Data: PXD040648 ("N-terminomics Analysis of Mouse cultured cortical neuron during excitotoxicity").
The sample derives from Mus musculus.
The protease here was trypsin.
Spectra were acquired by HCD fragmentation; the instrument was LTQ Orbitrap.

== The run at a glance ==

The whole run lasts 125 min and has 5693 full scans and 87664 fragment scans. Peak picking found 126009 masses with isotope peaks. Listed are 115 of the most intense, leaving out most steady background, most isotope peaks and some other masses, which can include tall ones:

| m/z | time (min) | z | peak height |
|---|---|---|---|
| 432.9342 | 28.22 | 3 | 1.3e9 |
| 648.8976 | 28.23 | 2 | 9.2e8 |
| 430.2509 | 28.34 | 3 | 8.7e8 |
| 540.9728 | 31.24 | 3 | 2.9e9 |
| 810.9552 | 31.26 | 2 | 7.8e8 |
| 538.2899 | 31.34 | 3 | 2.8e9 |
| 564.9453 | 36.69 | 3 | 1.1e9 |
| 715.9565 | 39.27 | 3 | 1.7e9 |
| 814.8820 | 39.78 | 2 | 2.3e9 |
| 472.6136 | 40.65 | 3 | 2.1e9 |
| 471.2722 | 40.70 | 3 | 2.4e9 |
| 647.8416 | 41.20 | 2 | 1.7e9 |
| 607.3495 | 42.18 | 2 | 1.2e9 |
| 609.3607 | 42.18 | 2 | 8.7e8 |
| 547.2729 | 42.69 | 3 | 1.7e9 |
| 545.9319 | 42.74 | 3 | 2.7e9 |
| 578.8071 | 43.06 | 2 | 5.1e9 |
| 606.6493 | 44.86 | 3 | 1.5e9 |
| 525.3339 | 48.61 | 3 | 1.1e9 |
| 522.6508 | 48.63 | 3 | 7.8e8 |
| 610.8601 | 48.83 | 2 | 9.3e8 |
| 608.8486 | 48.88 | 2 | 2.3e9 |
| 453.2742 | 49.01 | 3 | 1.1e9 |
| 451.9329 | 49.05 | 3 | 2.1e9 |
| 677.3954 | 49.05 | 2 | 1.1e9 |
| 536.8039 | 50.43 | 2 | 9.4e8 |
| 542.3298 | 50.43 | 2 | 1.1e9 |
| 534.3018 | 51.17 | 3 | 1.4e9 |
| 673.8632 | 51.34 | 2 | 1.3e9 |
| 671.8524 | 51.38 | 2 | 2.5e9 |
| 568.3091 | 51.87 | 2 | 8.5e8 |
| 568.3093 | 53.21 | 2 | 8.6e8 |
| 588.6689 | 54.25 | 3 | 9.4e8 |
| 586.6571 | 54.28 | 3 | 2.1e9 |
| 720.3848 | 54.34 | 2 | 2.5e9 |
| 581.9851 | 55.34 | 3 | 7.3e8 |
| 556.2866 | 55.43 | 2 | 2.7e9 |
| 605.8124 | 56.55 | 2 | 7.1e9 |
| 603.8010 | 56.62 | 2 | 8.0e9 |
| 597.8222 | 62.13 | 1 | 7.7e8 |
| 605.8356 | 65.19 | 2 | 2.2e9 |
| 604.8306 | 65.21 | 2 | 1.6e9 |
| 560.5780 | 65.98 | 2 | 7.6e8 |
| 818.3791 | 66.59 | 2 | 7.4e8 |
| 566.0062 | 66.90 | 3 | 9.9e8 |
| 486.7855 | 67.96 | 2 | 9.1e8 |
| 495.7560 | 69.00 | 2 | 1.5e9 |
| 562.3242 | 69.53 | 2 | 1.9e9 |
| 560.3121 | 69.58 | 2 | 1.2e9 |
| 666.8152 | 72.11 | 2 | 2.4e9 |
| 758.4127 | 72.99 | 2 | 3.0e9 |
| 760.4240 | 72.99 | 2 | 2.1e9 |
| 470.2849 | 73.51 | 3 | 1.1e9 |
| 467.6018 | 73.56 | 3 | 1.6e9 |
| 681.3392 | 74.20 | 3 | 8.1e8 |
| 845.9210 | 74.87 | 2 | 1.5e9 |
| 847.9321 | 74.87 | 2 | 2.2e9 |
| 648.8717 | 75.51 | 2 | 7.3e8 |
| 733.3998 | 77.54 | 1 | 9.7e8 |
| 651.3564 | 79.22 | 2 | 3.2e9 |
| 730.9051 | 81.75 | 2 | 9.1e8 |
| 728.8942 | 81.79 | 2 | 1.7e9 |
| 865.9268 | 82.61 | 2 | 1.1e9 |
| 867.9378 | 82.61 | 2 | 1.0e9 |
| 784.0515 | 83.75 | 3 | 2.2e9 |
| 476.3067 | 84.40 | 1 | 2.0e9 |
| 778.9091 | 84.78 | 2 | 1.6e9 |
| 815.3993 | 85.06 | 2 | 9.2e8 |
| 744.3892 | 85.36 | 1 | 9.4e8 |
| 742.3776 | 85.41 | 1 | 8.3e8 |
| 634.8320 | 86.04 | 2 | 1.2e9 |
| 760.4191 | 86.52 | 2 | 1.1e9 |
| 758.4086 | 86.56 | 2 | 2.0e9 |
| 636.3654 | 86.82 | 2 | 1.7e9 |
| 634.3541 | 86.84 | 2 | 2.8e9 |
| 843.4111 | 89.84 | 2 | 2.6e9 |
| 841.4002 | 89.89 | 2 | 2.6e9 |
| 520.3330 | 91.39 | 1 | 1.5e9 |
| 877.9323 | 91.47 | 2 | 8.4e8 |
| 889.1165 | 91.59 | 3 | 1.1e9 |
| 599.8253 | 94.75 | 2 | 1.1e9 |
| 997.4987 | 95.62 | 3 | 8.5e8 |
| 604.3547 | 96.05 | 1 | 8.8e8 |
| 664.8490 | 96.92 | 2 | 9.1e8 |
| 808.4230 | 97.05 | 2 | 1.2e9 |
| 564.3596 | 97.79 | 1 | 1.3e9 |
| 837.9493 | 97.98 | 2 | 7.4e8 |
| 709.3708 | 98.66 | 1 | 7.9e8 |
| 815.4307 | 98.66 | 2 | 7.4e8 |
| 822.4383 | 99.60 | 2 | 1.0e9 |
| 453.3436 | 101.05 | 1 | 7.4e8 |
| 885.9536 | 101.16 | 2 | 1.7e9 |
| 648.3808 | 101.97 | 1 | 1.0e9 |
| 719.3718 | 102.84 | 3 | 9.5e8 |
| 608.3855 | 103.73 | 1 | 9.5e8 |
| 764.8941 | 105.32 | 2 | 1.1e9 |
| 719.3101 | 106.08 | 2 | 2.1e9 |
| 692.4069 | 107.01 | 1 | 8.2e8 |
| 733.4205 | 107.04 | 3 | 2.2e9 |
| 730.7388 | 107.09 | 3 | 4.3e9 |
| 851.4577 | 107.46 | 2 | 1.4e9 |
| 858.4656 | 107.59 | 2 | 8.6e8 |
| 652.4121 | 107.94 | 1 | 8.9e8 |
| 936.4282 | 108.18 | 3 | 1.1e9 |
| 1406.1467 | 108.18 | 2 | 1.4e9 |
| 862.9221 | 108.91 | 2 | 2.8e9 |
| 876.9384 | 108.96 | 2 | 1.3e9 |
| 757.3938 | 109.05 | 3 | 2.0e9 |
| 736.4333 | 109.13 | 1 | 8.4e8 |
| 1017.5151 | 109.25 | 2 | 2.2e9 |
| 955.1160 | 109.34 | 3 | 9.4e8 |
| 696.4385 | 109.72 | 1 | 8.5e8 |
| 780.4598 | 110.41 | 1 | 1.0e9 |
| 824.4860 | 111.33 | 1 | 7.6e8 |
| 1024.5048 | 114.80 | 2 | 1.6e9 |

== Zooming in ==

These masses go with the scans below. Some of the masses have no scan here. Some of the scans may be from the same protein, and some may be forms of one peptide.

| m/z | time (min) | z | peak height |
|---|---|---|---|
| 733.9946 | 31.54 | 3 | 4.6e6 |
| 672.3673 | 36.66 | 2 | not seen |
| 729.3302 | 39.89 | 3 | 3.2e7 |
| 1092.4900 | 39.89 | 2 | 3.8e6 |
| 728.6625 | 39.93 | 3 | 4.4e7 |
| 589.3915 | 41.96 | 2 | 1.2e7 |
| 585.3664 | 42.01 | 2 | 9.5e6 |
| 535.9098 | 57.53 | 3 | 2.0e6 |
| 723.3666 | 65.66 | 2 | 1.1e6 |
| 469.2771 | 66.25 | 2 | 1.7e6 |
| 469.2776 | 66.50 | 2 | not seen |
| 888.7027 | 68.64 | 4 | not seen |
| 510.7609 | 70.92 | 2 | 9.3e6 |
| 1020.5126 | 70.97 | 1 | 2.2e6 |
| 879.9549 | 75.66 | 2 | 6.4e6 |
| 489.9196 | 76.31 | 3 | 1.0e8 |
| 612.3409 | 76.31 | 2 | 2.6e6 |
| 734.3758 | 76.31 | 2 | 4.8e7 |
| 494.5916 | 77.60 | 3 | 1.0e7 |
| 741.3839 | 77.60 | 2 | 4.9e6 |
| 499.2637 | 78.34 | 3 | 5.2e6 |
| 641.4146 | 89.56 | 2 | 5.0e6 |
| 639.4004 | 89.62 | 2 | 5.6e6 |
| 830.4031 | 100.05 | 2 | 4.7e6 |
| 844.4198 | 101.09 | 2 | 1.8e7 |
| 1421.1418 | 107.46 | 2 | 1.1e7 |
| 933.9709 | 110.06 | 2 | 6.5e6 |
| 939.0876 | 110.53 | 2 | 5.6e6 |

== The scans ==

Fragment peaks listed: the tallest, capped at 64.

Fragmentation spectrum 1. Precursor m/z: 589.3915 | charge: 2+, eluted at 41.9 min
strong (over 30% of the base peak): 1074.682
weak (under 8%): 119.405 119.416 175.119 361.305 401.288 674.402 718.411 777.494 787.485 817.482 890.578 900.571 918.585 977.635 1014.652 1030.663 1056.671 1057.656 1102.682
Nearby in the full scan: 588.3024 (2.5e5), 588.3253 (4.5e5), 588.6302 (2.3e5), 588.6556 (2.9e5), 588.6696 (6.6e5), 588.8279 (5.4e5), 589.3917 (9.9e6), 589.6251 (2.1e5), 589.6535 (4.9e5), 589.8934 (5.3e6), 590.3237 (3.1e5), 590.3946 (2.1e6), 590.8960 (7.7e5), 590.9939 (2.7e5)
Top hit: (+32.06)-APK(+32.06)VTSELLR
How sure: probable, 90%
Source protein: Xaa-Pro aminopeptidase 1 (Xpnpep1, Q6P1B1)
Peak annotations: 1074.682 y_9, 1057.656 y_9-17, 175.119 y_1, 1056.671 y_9-18, 674.402 int. PK(+32.06)VTSE, 401.288 y_3, 817.482 y_7, 777.494 b_7, 977.635 y_8, 890.578 b_8, 718.411 y_6, 361.305 b_3

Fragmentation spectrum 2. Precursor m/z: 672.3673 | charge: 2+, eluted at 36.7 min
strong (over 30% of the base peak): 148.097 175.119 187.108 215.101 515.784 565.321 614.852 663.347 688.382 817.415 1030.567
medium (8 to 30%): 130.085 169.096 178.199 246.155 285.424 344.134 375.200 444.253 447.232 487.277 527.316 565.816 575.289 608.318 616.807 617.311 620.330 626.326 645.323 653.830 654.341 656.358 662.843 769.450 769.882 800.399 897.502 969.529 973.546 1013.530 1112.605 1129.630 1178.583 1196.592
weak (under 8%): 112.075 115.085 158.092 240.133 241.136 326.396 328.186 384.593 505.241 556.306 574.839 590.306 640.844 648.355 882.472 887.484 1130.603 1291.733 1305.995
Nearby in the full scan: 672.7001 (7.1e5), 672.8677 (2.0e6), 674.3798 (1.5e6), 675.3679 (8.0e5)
Top hit: DVVGK(+28.03)ELQSQGR
How sure: probable, 90%
Source protein: Xaa-Pro aminopeptidase 1 (Xpnpep1, Q6P1B1)
Peak annotations: 565.321 y_10(2+), 1030.567 y_9, 614.852 y_11(2+), 187.108 a_2, 175.119 y_1, 515.784 y_9(2+), 215.101 b_2, 817.415 y_7, 688.382 y_6, 1129.630 y_10, 656.358 b_6, 973.546 y_8, 575.289 y_5, 487.277 y_8(2+), 447.232 y_4, 527.316 b_5, 897.502 b_8, 1013.530 y_9-17, 769.450 b_7, 1112.605 b_10, 800.399 y_7-17, 556.306 y_10-18(2+), 158.092 y_1-17

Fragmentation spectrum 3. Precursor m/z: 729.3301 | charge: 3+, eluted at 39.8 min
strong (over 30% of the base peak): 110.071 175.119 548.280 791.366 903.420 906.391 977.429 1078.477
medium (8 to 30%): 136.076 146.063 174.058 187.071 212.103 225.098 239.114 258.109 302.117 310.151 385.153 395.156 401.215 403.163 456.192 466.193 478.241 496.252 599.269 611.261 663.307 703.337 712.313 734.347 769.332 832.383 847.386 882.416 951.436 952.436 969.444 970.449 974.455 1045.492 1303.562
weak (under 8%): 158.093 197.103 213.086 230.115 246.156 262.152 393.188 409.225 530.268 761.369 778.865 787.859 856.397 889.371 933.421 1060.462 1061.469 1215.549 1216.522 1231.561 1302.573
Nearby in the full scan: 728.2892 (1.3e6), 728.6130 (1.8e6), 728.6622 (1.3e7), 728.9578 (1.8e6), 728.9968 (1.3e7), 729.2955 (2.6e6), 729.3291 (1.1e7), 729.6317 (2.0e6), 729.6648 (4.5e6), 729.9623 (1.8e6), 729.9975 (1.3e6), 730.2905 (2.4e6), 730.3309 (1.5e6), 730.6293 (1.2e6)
Top hit: (+28.03)-M(+15.99)QTAHTGLSHTADGADGQTSR
How sure: probable, 90%
Source protein: EKC/KEOPS complex subunit Lage3 (Lage3, Q9CR70)
Peak annotations: 548.280 y_5, 791.366 y_8, 977.429 y_10, 110.071 imm(H), 906.391 y_9, 1078.477 y_11, 175.119 y_1, 187.071 int. AD, 212.103 int. QT-18, 239.114 int. HT, 663.307 y_6, 225.098 int. SH, 734.347 y_7, 882.416 y_18-18(2+), 599.269 y_12-18(2+), 310.151 int. TAH, 847.386 y_17-17(2+), 1302.573 y_13, 933.421 y_19-17(2+), 1061.469 y_11-18+i, 889.371 y_9-17, 1060.462 y_11-18, 158.093 y_1-17, 262.152 y_2, 530.268 y_5-18, 197.103 int. SH-28, 230.115 int. QT

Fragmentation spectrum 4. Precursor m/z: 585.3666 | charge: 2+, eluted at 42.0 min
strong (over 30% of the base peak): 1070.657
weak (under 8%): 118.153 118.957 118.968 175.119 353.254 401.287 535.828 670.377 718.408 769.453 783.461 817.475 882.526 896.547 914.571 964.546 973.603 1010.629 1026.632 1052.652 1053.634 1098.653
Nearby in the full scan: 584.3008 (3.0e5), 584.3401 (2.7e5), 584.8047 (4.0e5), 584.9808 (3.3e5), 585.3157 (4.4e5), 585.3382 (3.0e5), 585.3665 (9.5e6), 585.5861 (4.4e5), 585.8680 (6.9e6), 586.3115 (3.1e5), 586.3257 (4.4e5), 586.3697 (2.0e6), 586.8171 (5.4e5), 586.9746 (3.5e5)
Compared with scan 1, the neutral mass is about 8.05 Da lighter. Shared peaks include scan 1's y_1, y_3, y_6 and y_7. Shifted by that mass: scan 1's b_3 to 353.254, b_7 to 769.453, b_8 to 882.526.
Top hit: (+28.03)-APK(+28.03)VTSELLR
How sure: probable, 90%
Source protein: Xaa-Pro aminopeptidase 1 (Xpnpep1, Q6P1B1)
Peak annotations: 1070.657 y_9, 1053.634 y_9-17, 175.119 y_1, 1052.652 y_9-18, 401.287 y_3, 670.377 int. PK(+28.03)VTSE, 973.603 y_8, 353.254 b_3, 817.475 y_7, 882.526 b_8, 718.408 y_6, 769.453 b_7, 535.828 y_9(2+)

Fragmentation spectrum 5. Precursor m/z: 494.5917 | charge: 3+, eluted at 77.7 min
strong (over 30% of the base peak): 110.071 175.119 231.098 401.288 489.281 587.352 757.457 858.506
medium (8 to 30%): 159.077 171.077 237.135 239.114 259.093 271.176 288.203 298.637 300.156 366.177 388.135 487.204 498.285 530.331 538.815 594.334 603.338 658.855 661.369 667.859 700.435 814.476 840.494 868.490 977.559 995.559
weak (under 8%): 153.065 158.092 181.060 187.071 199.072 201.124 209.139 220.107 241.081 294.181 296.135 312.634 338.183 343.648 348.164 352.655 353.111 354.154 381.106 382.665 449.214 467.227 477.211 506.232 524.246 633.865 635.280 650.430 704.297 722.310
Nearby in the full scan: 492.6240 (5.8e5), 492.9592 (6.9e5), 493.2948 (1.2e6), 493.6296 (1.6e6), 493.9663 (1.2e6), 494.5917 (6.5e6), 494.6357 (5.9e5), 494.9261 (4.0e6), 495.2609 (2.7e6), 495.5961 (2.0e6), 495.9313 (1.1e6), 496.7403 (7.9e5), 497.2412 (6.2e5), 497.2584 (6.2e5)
Top hit: no peptide assigned

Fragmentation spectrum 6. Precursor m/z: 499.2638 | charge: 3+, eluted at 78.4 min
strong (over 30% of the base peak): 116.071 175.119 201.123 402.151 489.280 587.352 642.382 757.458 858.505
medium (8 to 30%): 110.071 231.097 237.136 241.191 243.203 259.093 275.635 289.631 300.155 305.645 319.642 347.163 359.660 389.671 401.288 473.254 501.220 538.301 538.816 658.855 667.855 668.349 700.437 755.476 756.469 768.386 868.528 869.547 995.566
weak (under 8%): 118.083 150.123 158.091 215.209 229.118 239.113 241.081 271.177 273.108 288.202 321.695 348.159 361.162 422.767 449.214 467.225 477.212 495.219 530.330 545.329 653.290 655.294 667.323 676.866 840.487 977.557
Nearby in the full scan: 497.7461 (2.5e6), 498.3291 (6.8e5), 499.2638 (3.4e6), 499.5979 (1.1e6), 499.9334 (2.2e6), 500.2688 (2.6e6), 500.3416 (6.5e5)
Top hit: (+28.03)-DEEVHTGLGELLR
How sure: probable, 90%
Source protein: Serpin H1 (Serpinh1, P19324)
Peak annotations: 116.071 a_1, 757.458 y_7, 858.505 y_8, 587.352 y_5, 489.280 y_9-18(2+), 175.119 y_1, 201.123 int. EV-28, 402.151 b_3, 700.437 y_6, 110.071 imm(H), 667.855 y_12-18(2+), 401.288 y_3, 995.566 y_9, 538.816 y_10-18(2+), 668.349 y_12-17(2+), 319.642 b_5(2+), 259.093 int. EE, 501.220 b_4, 231.097 int. EE-28, 300.155 int. LGE, 237.136 int. VH, 389.671 b_7-18(2+), 239.113 int. HT, 271.177 y_2-17, 840.487 y_8-18, 977.557 y_9-18, 495.219 int. EEVH, 241.081 int. EE-18, 530.330 y_4, 676.866 y_12(2+), 361.162 b_6-18(2+), 467.225 int. EVHT, 288.202 y_2, 273.108 b_2, 158.091 y_1-17, 229.118 int. EV

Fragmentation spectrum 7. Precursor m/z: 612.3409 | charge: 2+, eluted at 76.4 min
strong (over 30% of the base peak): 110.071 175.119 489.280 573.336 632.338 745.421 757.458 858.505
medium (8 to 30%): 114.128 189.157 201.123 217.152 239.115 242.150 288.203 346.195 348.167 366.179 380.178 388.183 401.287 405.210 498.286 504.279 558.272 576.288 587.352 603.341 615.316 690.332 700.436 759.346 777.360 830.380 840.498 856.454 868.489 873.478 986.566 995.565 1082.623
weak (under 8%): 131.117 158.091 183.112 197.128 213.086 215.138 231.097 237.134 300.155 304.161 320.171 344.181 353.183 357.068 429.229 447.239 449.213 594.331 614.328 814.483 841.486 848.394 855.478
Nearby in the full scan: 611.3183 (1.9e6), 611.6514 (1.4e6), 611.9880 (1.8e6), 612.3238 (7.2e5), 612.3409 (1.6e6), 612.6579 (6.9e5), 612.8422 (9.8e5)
Compared with scan 6, this peptide measures about 272.10 Da lighter. Recurring here: scan 6's y_1, y_2, y_3, y_5, y_6, y_7, y_8 and y_9.
Top hit: EVHTGLGELLR
How sure: secure, 99%
Source protein: Serpin H1 (Serpinh1, P19324)
Peak annotations: 858.505 y_8, 757.458 y_7, 489.280 y_9-18(2+), 175.119 y_1, 110.071 imm(H), 366.179 b_3, 348.167 b_3-18, 587.352 y_5, 498.286 y_9(2+), 995.565 y_9, 201.123 a_2, 239.115 int. HT, 700.436 y_6, 603.341 precursor-18(2+), 840.498 y_8-18, 401.287 y_3, 288.203 y_2, 237.134 int. VH, 449.213 b_4-18, 300.155 int. LGE, 158.091 y_1-17, 841.486 y_8-17

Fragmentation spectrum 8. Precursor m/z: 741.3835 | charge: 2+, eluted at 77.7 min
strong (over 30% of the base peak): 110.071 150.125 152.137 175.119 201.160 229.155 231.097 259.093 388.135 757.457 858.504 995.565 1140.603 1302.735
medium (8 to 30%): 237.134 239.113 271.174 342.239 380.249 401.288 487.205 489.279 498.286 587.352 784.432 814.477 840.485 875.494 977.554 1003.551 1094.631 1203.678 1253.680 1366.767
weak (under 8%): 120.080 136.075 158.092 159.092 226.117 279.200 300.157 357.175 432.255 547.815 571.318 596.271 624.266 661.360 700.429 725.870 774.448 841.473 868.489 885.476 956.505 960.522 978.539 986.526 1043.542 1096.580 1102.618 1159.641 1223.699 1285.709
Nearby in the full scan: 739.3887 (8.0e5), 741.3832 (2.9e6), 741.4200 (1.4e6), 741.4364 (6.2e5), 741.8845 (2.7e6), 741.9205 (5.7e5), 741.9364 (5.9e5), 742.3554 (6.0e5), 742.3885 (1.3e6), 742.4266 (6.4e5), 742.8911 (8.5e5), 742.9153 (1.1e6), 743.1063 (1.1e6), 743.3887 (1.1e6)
Top hit: unidentified

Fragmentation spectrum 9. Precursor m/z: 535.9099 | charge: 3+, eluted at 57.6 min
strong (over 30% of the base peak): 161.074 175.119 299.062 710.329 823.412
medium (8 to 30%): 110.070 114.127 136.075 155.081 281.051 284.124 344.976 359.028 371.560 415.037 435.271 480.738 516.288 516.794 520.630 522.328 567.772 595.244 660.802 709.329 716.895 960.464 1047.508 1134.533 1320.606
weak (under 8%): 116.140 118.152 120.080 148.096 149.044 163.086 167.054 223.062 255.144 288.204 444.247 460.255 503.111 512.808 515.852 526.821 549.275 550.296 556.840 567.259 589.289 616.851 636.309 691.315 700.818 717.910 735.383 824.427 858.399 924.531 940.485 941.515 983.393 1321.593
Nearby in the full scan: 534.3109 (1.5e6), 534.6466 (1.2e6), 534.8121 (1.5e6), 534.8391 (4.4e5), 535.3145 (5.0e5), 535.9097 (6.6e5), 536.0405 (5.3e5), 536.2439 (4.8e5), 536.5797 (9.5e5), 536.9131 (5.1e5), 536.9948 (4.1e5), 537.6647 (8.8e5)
Top hit: (+28.03)-C(+57.02)PGESSHIC(+57.02)DFIR
How sure: probable, 90%
Source protein: Palmitoyl-protein thioesterase 1 (Ppt1, O88531)
Peak annotations: 161.074 a_1, 710.329 y_5, 175.119 y_1, 823.412 y_6, 709.329 y_12(2+), 435.271 y_3, 960.464 y_7, 1047.508 y_8, 1134.533 y_9, 480.738 y_7(2+), 595.244 int. PGESSH, 660.802 y_11(2+), 1320.606 y_11, 155.081 int. PG, 110.070 imm(H), 284.124 int. PGE, 567.772 y_9(2+), 550.296 y_4, 120.080 imm(F), 288.204 y_2, 700.818 y_12-17(2+)

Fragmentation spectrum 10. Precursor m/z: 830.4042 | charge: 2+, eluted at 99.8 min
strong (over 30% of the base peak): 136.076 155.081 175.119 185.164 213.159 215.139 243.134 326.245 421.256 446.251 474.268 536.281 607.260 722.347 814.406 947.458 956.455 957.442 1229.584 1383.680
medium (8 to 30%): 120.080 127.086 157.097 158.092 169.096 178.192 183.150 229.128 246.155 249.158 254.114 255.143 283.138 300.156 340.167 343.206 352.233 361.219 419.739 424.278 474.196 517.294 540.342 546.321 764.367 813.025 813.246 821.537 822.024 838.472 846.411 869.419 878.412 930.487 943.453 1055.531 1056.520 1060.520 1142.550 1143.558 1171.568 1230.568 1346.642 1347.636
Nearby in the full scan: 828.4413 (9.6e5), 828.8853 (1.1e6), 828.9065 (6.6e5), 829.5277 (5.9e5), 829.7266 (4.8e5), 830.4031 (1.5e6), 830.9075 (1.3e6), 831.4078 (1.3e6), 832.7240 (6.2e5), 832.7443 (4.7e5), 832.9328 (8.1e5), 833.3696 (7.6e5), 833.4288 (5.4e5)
Top hit: LYGPSSVSFADDFVR
How sure: secure, 99%
Source protein: Serpin H1 (Serpinh1, P19324)
Peak annotations: 956.455 y_8, 175.119 y_1, 136.076 imm(Y), 536.281 y_4, 421.256 y_3, 1229.584 y_11, 722.347 y_6, 120.080 imm(F), 249.158 a_2, 1055.531 y_9, 158.092 y_1-17, 1143.558 y_10+i, 869.419 y_7, 1142.550 y_10

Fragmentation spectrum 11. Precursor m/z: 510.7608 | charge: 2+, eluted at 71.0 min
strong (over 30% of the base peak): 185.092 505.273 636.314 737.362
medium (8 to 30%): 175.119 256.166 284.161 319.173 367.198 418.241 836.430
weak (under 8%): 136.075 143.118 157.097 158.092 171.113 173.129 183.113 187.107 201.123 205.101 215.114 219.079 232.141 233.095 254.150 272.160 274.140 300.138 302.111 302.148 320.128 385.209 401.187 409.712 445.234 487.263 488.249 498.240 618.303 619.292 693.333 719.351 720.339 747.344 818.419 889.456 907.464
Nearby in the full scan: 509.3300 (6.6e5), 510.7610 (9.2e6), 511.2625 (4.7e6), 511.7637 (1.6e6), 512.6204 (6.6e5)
Top hit: (+42.01)-AAVTMSVSGR
How sure: secure, 99%
Source protein: Myosin-14 (Myh14, Q6URW6)
Peak annotations: 737.362 y_7, 505.273 y_5, 636.314 y_6, 185.092 b_2, 284.161 b_3, 256.166 a_3, 367.198 b_4-18, 418.241 y_4, 319.173 y_3, 836.430 y_8, 175.119 y_1, 302.148 y_3-17, 385.209 b_4, 719.351 y_7-18, 143.118 int. AV-28, 254.150 int. AVT-18, 201.123 int. VT, 272.160 int. AVT, 232.141 y_2, 233.095 int. TM, 205.101 int. TM-28, 158.092 y_1-17, 157.097 a_2, 320.128 int. TMS, 720.339 y_7-17, 171.113 int. AV, 173.129 int. VT-28, 618.303 y_6-18, 818.419 y_8-18, 488.249 y_5-17, 215.114 y_2-17, 907.464 y_9, 183.113 int. VT-18, 487.263 y_5-18, 409.712 y_8-18(2+), 187.107 int. SV, 445.234 y_9-18(2+), 274.140 int. SVS, 498.240 b_5-18, 619.292 y_6-17, 219.079 int. MS, 889.456 y_9-18

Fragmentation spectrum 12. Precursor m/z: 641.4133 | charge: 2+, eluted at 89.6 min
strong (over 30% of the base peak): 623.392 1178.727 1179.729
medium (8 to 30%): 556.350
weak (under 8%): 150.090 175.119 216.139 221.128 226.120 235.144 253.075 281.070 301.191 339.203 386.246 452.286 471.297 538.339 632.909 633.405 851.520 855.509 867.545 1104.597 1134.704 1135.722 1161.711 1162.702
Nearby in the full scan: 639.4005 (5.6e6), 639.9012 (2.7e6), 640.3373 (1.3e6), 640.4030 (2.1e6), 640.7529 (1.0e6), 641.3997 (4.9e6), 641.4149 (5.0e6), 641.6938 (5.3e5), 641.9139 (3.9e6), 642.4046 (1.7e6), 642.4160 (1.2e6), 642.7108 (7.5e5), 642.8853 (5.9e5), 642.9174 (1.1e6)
Top hit: (+32.06)-APLTPQLLLQR
How sure: outside chance, 35%
Source protein: Leucine-rich repeat and WD repeat-containing protein 1 (LRWD1, Q8BUI3), if the peptide is right
Peak annotations: 1179.729 y_10+i, 1178.727 y_10, 175.119 y_1, 867.545 y_7, 633.405 precursor-17(2+)+i, 632.909 precursor-17(2+), 1161.711 y_10-17

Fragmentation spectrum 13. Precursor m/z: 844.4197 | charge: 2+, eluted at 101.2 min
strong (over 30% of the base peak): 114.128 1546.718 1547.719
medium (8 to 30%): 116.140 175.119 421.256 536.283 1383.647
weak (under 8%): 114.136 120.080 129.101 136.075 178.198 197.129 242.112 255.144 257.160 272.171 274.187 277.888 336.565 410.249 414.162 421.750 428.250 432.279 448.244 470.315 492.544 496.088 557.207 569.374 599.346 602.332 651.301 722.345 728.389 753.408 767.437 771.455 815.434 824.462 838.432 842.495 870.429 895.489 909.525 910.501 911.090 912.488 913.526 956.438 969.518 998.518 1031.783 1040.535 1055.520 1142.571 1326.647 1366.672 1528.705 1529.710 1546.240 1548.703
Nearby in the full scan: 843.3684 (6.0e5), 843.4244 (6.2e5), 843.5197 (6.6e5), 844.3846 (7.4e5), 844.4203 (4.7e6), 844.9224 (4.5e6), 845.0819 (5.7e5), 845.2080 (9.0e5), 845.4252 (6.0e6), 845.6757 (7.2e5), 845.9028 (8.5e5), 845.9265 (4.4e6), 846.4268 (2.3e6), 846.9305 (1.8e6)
Against scan 10, this peptide measures about 28.03 Da heavier. Shared peaks include scan 10's y_1, y_3, y_4, y_6, y_8 and y_9.
Top hit: (+28.03)-LYGPSSVSFADDFVR
How sure: probable, 90%
Source protein: Serpin H1 (Serpinh1, P19324)
Peak annotations: 114.128 a_1, 1547.719 y_14+i, 1546.718 y_14, 421.256 y_3, 536.283 y_4, 175.119 y_1, 1383.647 y_13, 956.438 y_8, 136.075 imm(Y), 1529.710 y_14-18+i, 120.080 imm(F), 1528.705 y_14-18, 1326.647 y_12, 722.345 y_6, 274.187 y_2, 242.112 int. GPS, 1055.520 y_9, 651.301 y_5, 257.160 y_2-17

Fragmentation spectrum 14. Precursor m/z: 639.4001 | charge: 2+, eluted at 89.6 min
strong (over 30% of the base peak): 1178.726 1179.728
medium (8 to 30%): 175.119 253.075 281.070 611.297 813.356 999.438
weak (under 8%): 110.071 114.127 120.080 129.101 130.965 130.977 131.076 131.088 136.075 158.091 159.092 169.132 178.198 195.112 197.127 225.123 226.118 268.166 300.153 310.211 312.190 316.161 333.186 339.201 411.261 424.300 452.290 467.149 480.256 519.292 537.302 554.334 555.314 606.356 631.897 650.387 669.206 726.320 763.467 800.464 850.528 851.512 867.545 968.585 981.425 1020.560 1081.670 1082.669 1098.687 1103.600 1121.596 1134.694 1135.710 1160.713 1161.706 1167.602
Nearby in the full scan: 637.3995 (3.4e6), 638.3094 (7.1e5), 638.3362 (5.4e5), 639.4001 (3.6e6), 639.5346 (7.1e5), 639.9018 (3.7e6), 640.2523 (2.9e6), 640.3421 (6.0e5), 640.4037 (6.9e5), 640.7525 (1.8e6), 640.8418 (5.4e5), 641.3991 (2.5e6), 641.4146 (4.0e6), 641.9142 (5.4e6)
Top hit: (+28.03)-APLTPQLLLQR
How sure: probable, 90%
Source protein: Leucine-rich repeat and WD repeat-containing protein 1 (LRWD1, Q8BUI3)
Peak annotations: 1179.728 y_10+i, 1178.726 y_10, 175.119 y_1, 867.545 y_7, 339.201 int. PQL, 1161.706 y_10-17, 452.290 int. PQLL, 537.302 int. PLTPQ, 850.528 y_7-17, 1082.669 y_9+i, 158.091 y_1-17, 968.585 y_8, 1081.670 y_9, 197.127 b_2, 169.132 a_2, 650.387 int. PLTPQL, 1160.713 y_10-18, 411.261 b_4, 310.211 b_3, 312.190 int. PLT

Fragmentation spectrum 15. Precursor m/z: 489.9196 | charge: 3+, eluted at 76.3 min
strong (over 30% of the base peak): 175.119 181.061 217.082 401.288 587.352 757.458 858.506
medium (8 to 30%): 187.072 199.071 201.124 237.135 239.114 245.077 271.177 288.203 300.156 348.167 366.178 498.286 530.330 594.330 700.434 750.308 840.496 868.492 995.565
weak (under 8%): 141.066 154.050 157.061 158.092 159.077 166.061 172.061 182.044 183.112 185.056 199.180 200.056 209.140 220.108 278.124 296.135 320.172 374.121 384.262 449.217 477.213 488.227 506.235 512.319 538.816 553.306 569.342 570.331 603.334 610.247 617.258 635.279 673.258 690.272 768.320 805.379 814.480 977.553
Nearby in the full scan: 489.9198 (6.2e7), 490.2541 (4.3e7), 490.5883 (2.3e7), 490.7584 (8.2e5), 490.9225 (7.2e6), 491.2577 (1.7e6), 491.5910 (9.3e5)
Relative to scan 6, this peptide measures about 28.03 Da lighter. Recurring here: that scan's y_2, y_3, y_4, y_5, y_6, y_7, y_8 and y_9. Moved by the same mass: that scan's b_2 to 245.077, b_3 to 374.121.
Top hit: DEEVHTGLGELLR
How sure: secure, 99%
Source protein: Serpin H1 (Serpinh1, P19324)
Peak annotations: 858.506 y_8, 587.352 y_5, 217.082 a_2, 757.458 y_7, 401.288 y_3, 175.119 y_1, 245.077 b_2, 288.203 y_2, 237.135 int. VH, 498.286 y_9(2+), 530.330 y_4, 366.178 int. EVH, 700.434 y_6, 239.114 int. HT, 348.167 int. EVH-18, 995.565 y_9, 840.496 y_8-18, 271.177 y_2-17, 300.156 int. LGE, 187.072 int. GE, 750.308 b_7-18, 538.816 y_10-18(2+), 159.077 int. TG, 603.334 y_11-18(2+), 768.320 b_7, 512.319 y_4-18, 296.135 int. HTG, 374.121 b_3, 569.342 y_5-18, 384.262 y_3-17, 158.092 y_1-17, 570.331 y_5-17, 977.553 y_9-18, 209.140 int. VH-28, 141.066 int. TG-18, 278.124 int. HTG-18, 610.247 b_5

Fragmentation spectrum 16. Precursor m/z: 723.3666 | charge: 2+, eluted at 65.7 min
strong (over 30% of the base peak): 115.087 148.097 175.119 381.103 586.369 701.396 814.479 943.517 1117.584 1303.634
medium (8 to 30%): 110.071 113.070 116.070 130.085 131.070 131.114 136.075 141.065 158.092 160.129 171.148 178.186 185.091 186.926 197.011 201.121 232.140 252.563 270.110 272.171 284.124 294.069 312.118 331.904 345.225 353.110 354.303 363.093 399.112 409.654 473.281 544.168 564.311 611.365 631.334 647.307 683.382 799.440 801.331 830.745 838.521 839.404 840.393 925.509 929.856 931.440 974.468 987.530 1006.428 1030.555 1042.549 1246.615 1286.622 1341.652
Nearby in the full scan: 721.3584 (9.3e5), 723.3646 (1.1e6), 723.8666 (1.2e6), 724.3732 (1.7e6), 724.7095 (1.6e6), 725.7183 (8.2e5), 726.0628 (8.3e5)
Top hit: (+28.03)-NGESSELDLQGIR
How sure: probable, 90%
Source protein: Protein canopy homolog 2 (Cnpy2, Q9QXT0)
Peak annotations: 586.369 y_5, 175.119 y_1, 115.087 a_1, 1303.634 y_12, 701.396 y_6, 814.479 y_7, 1117.584 y_10, 943.517 y_8, 1030.555 y_9, 345.225 y_3, 158.092 y_1-17, 1246.615 y_11, 473.281 y_4, 925.509 y_8-18, 312.118 b_3-17, 1286.622 y_12-17, 683.382 y_6-18

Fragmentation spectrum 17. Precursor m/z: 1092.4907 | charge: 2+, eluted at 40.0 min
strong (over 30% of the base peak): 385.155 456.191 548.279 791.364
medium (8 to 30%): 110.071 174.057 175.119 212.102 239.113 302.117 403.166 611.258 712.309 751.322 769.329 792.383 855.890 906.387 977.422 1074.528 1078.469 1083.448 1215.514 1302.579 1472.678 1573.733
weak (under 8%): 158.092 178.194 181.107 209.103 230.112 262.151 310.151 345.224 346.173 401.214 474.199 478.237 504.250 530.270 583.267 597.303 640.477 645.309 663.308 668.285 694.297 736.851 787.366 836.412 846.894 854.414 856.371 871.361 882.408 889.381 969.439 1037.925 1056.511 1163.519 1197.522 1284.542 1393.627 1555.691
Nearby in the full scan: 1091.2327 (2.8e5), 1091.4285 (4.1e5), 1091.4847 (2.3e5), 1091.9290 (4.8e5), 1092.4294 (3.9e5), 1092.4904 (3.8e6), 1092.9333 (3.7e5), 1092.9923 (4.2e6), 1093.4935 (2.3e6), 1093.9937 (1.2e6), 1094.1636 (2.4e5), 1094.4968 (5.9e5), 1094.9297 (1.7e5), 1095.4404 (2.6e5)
Against scan 3, the neutral mass is about 2.00 Da lighter. Recurring here: scan 3's y_2, y_5, y_6, y_8, y_9, y_10, y_11 and y_13.
Top hit: (+42.01)-MQTAHTGLSHTADGADGQTSR
How sure: secure, 99%
Source protein: EKC/KEOPS complex subunit Lage3 (Lage3, Q9CR70)
Peak annotations: 548.279 y_5, 791.364 y_8, 385.155 b_3-18, 456.191 b_4-18, 110.071 imm(H), 1472.678 y_15, 302.117 b_2, 175.119 y_1, 1078.469 y_11, 611.258 b_5, 1302.579 y_13, 1215.514 y_12, 403.166 b_3, 977.422 y_10, 1573.733 y_16, 212.102 int. QT-18, 769.329 b_7, 239.113 int. HT, 712.309 b_6, 751.322 b_7-18, 906.387 y_9, 855.890 y_17(2+), 174.057 b_1, 787.366 y_16(2+), 583.267 a_5, 882.408 b_8, 663.308 y_6, 310.151 int. TAH, 694.297 b_6-18, 1555.691 y_16-18, 474.199 b_4, 209.103 int. AH, 230.112 int. QT, 889.381 y_9-17, 346.173 y_3-17, 1393.627 b_13, 158.092 y_1-17, 854.414 a_8, 969.439 b_9, 846.894 y_17-18(2+), 1197.522 y_12-18, 262.151 y_2, 181.107 int. AH-28, 1284.542 y_13-18, 530.270 y_5-18, 736.851 y_15(2+)

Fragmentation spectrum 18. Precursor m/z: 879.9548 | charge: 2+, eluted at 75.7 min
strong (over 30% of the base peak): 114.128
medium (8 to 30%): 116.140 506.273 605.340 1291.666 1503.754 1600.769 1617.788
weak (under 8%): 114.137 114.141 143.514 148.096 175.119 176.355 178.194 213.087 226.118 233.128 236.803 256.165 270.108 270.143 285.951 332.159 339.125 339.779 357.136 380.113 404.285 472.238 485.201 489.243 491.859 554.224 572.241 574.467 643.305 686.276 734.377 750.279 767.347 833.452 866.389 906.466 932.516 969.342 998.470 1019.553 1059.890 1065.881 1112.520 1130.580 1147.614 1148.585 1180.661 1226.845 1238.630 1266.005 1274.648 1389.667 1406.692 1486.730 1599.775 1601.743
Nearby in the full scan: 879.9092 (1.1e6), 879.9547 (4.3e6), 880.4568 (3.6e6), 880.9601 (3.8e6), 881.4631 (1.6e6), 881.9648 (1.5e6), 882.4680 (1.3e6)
Top hit: (+28.03)-INPDGSQSVVEVPYAR
How sure: probable, 90%
Source protein: Protein canopy homolog 2 (Cnpy2, Q9QXT0)
Peak annotations: 114.128 a_1, 1617.788 y_15, 1291.666 y_12, 605.340 y_5, 1503.754 y_14, 506.273 y_4, 1600.769 y_15-17, 175.119 y_1, 833.452 y_7, 489.243 y_4-17, 1019.553 y_9, 1406.692 y_13, 256.165 b_2, 1389.667 y_13-17, 932.516 y_8, 734.377 y_6, 1599.775 y_15-18, 1147.614 y_10, 1130.580 y_10-17, 270.108 int. PDG, 213.087 int. PD, 485.201 int. PDGSQ, 332.159 int. PYA, 1486.730 y_14-17, 1274.648 y_12-17

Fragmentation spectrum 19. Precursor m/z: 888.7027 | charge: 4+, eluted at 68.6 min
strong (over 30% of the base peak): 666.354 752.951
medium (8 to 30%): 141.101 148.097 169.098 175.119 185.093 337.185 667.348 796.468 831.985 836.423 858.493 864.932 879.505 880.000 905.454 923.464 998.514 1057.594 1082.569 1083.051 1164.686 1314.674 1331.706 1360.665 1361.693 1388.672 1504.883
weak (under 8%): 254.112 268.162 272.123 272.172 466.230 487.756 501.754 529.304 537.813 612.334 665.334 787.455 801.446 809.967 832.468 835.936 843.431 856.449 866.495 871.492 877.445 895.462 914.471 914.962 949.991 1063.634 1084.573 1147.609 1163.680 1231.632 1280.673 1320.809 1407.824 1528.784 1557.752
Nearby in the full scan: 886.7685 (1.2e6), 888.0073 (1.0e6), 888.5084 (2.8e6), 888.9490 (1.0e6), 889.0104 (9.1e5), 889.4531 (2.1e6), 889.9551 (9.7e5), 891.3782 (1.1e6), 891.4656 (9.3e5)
Top hit: (+42.01)-ATPARAPESPPAAEPAPAVGPAGDPC(+57.02)PPRQPQPVR
How sure: probable, 90%
Source protein: Polymerase (RNA) II (DNA directed) polypeptide M (Polr2m, A0A3B2WBC6)
Peak annotations: 666.354 y_11(2+), 836.423 b_8, 923.464 b_9, 864.932 y_16(2+), 1082.569 y_21(2+), 175.119 y_1, 169.098 int. PA, 905.454 b_9-18, 1388.672 b_14, 185.093 int. SP, 998.514 y_19(2+), 1331.706 y_11, 141.101 int. PA-28, 1314.674 y_11-17, 1057.594 y_9-17, 337.185 int. PPAA, 895.462 a_9, 529.304 y_9-17(2+), 466.230 int. PPAAE, 914.471 y_17(2+), 949.991 y_18(2+), 537.813 y_9(2+), 254.112 int. AAE-18, 1557.752 y_14-17, 272.123 int. AAE, 501.754 b_10-18(2+)

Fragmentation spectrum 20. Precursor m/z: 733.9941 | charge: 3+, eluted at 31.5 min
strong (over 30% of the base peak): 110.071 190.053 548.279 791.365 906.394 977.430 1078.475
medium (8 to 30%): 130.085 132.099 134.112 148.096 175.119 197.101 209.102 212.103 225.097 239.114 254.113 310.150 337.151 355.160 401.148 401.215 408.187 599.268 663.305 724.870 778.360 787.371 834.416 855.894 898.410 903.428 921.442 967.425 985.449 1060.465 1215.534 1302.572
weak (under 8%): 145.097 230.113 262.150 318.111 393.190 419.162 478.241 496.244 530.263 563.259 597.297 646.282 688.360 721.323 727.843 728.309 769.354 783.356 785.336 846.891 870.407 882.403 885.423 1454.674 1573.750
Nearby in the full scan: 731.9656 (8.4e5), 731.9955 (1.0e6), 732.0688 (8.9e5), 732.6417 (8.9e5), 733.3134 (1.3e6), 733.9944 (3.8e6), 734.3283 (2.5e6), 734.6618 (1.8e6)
Against scan 17, the neutral mass is about 15.99 Da heavier. The peaks in common include that scan's y_8, y_9, y_10, y_11, y_12, y_13, y_16(2+) and y_17(2+). Shifted by that mass: that scan's b_1 to 190.053, b_2 to 318.111, b_3 to 419.162, b_6 to 728.309, b_7 to 785.336.
Top hit: (+42.01)-M(+15.99)QTAHTGLSHTADGADGQTSR
How sure: secure, 99%
Source protein: EKC/KEOPS complex subunit Lage3 (Lage3, Q9CR70)
Peak annotations: 791.365 y_8, 548.279 y_5, 110.071 imm(H), 977.430 y_10, 1078.475 y_11, 906.394 y_9, 190.053 b_1, 175.119 y_1, 239.114 int. HT, 778.360 y_16-18(2+), 599.268 y_12-18(2+), 663.305 y_6, 212.103 int. QT-18, 967.425 b_9-18, 787.371 y_16(2+), 401.148 b_3-18, 225.097 int. SH, 921.442 b_9-64, 1215.534 y_12, 209.102 int. AH, 355.160 b_3-64, 254.113 b_2-64, 855.894 y_17(2+), 898.410 b_8, 985.449 b_9, 1302.572 y_13, 310.150 int. TAH, 834.416 b_8-64, 1060.465 y_11-18, 318.111 b_2, 563.259 b_5-64, 846.891 y_17-18(2+), 419.162 b_3, 882.403 y_18-18(2+), 530.263 y_5-18, 646.282 y_6-17, 727.843 y_15-18(2+), 262.150 y_2, 785.336 b_7, 230.113 int. QT, 1454.674 y_15-18, 721.323 b_7-64, 728.309 b_6

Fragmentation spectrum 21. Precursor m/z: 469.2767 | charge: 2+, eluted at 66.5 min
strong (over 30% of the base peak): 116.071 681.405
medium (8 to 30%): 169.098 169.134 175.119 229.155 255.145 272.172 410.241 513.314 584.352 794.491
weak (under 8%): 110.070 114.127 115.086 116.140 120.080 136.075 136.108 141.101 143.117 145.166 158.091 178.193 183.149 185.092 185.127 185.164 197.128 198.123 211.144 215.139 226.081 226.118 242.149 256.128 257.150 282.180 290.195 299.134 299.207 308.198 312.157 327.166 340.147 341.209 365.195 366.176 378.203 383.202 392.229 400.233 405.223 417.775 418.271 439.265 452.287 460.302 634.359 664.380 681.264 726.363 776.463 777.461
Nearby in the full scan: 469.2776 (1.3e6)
Top hit: (+28.03)-DLPAIQPR
How sure: probable, 90%
Source protein: Pyridoxal phosphate homeostasis protein (Plpbp, Q9Z2Y8)
Peak annotations: 681.405 y_6, 116.071 a_1, 794.491 y_7, 584.352 y_5, 229.155 a_2, 513.314 y_4, 175.119 y_1, 255.145 y_2-17, 272.172 y_2, 169.098 int. PA, 410.241 int. PAIQ, 341.209 y_6(2+), 282.180 int. LPA, 400.233 y_3, 257.150 b_2, 226.118 int. QP, 211.144 int. LP, 141.101 int. PA-28, 664.380 y_6-17, 183.149 int. LP-28, 158.091 y_1-17, 242.149 int. IQ, 383.202 y_3-17, 777.461 y_7-17, 185.127 int. AI, 198.123 int. QP-28

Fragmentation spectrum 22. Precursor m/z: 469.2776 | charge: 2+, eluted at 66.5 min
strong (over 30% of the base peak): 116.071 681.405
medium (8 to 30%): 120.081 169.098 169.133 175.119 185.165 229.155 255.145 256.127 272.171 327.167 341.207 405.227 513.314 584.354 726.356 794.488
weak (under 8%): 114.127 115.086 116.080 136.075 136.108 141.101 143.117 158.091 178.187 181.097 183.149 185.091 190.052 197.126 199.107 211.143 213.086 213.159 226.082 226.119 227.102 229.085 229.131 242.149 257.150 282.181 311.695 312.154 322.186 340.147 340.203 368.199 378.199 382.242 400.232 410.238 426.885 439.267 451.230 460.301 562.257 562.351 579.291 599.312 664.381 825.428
Same precursor as scan 21 and at about the same time. The peaks in common include scan 21's y_1, y_2, y_3, y_4, y_5, y_6, y_6(2+) and y_7.
Top hit: (+28.03)-DLPAIQPR
How sure: probable, 90%
Source protein: Pyridoxal phosphate homeostasis protein (Plpbp, Q9Z2Y8)
Peak annotations: 681.405 y_6, 116.071 a_1, 794.488 y_7, 584.354 y_5, 175.119 y_1, 229.155 a_2, 513.314 y_4, 255.145 y_2-17, 341.207 y_6(2+), 272.171 y_2, 169.098 int. PA, 226.119 int. QP, 410.238 int. PAIQ, 158.091 y_1-17, 257.150 b_2, 282.181 int. LPA, 141.101 int. PA-28, 400.232 y_3, 183.149 int. LP-28, 664.381 y_6-17, 211.143 int. LP, 242.149 int. IQ

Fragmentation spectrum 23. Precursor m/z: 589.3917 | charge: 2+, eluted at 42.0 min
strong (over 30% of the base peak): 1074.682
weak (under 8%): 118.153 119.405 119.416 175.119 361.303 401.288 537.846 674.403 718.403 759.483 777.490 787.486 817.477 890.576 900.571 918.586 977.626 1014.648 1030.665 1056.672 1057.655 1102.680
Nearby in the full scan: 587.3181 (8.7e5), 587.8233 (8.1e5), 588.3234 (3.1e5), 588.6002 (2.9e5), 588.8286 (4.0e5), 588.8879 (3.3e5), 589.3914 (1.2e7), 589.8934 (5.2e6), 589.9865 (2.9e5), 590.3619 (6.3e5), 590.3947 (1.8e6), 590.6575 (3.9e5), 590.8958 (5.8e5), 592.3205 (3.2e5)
Same precursor as scan 1 and at about the same time. The peaks in common include scan 1's b_7, b_8, y_1, y_3, y_6, y_7, y_8 and y_9.
Top hit: (+32.06)-APK(+32.06)VTSELLR
How sure: probable, 90%
Source protein: Xaa-Pro aminopeptidase 1 (Xpnpep1, Q6P1B1)
Peak annotations: 1074.682 y_9, 1057.655 y_9-17, 175.119 y_1, 1056.672 y_9-18, 674.403 int. PK(+32.06)VTSE, 401.288 y_3, 977.626 y_8, 817.477 y_7, 777.490 b_7, 890.576 b_8, 718.403 y_6, 537.846 y_9(2+), 361.303 b_3, 759.483 b_7-18

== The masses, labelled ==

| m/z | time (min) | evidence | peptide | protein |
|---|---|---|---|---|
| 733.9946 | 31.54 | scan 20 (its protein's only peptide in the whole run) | (+42.01)-M(+15.99)QTAHTGLSHTADGADGQTSR | Lage3 (rests on one peptide) |
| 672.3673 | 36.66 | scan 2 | DVVGK(+28.03)ELQSQGR | Xpnpep1 |
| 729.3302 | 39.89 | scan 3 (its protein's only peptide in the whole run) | (+28.03)-M(+15.99)QTAHTGLSHTADGADGQTSR | Lage3 (rests on one peptide) |
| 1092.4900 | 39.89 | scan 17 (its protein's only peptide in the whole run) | (+42.01)-MQTAHTGLSHTADGADGQTSR | Lage3 (rests on one peptide) |
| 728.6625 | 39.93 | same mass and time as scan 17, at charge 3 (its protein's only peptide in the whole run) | (+42.01)-MQTAHTGLSHTADGADGQTSR | Lage3 (rests on one peptide) |
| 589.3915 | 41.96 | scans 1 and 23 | (+32.06)-APK(+32.06)VTSELLR | Xpnpep1 |
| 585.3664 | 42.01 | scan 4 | (+28.03)-APK(+28.03)VTSELLR | Xpnpep1 |
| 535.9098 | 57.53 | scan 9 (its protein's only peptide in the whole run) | (+28.03)-C(+57.02)PGESSHIC(+57.02)DFIR | Ppt1 (rests on one peptide) |
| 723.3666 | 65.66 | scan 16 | (+28.03)-NGESSELDLQGIR | Cnpy2 |
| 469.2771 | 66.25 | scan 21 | (+28.03)-DLPAIQPR | Plpbp |
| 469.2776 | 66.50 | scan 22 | (+28.03)-DLPAIQPR | Plpbp |
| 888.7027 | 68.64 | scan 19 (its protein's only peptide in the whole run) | (+42.01)-ATPARAPESPPAAEPAPAVGPAGDPC(+57.02)PPRQPQPVR | Polr2m (rests on one peptide) |
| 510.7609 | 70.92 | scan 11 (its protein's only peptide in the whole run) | (+42.01)-AAVTMSVSGR | Myh14 (rests on one peptide) |
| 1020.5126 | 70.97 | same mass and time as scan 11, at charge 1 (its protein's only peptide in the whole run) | (+42.01)-AAVTMSVSGR | Myh14 (rests on one peptide) |
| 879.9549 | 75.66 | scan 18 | (+28.03)-INPDGSQSVVEVPYAR | Cnpy2 |
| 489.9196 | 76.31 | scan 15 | DEEVHTGLGELLR | Serpinh1 |
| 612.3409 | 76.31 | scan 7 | EVHTGLGELLR | Serpinh1 |
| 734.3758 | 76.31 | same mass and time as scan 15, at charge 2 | DEEVHTGLGELLR | Serpinh1 |
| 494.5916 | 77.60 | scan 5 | not assigned | - |
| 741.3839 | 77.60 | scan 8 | not assigned | - |
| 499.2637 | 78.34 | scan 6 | (+28.03)-DEEVHTGLGELLR | Serpinh1 |
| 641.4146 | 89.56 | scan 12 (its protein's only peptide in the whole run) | (+32.06)-APLTPQLLLQR (only a guess) | LRWD1, if the peptide is right (rests on one peptide) |
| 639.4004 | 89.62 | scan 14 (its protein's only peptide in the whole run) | (+28.03)-APLTPQLLLQR | LRWD1 (rests on one peptide) |
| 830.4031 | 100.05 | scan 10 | LYGPSSVSFADDFVR | Serpinh1 |
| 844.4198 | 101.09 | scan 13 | (+28.03)-LYGPSSVSFADDFVR | Serpinh1 |
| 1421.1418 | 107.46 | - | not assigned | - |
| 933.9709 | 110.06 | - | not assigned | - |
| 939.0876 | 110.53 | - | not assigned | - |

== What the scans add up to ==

- Scans 1, 2, 4 and 23: 2 peptides of Xaa-Pro aminopeptidase 1 (Xpnpep1, Q6P1B1). These scans cover residues 2-11 and 594-605 of its 623 residues.
- Scans 6, 7, 10, 13 and 15: 3 peptides of Serpin H1 (Serpinh1, P19324). These scans cover residues 103-115 and 133-147 of its 417 residues.
- Scans 16 and 18: 2 peptides of Protein canopy homolog 2 (Cnpy2, Q9QXT0). These scans cover residues 58-73 and 112-124 of its 182 residues.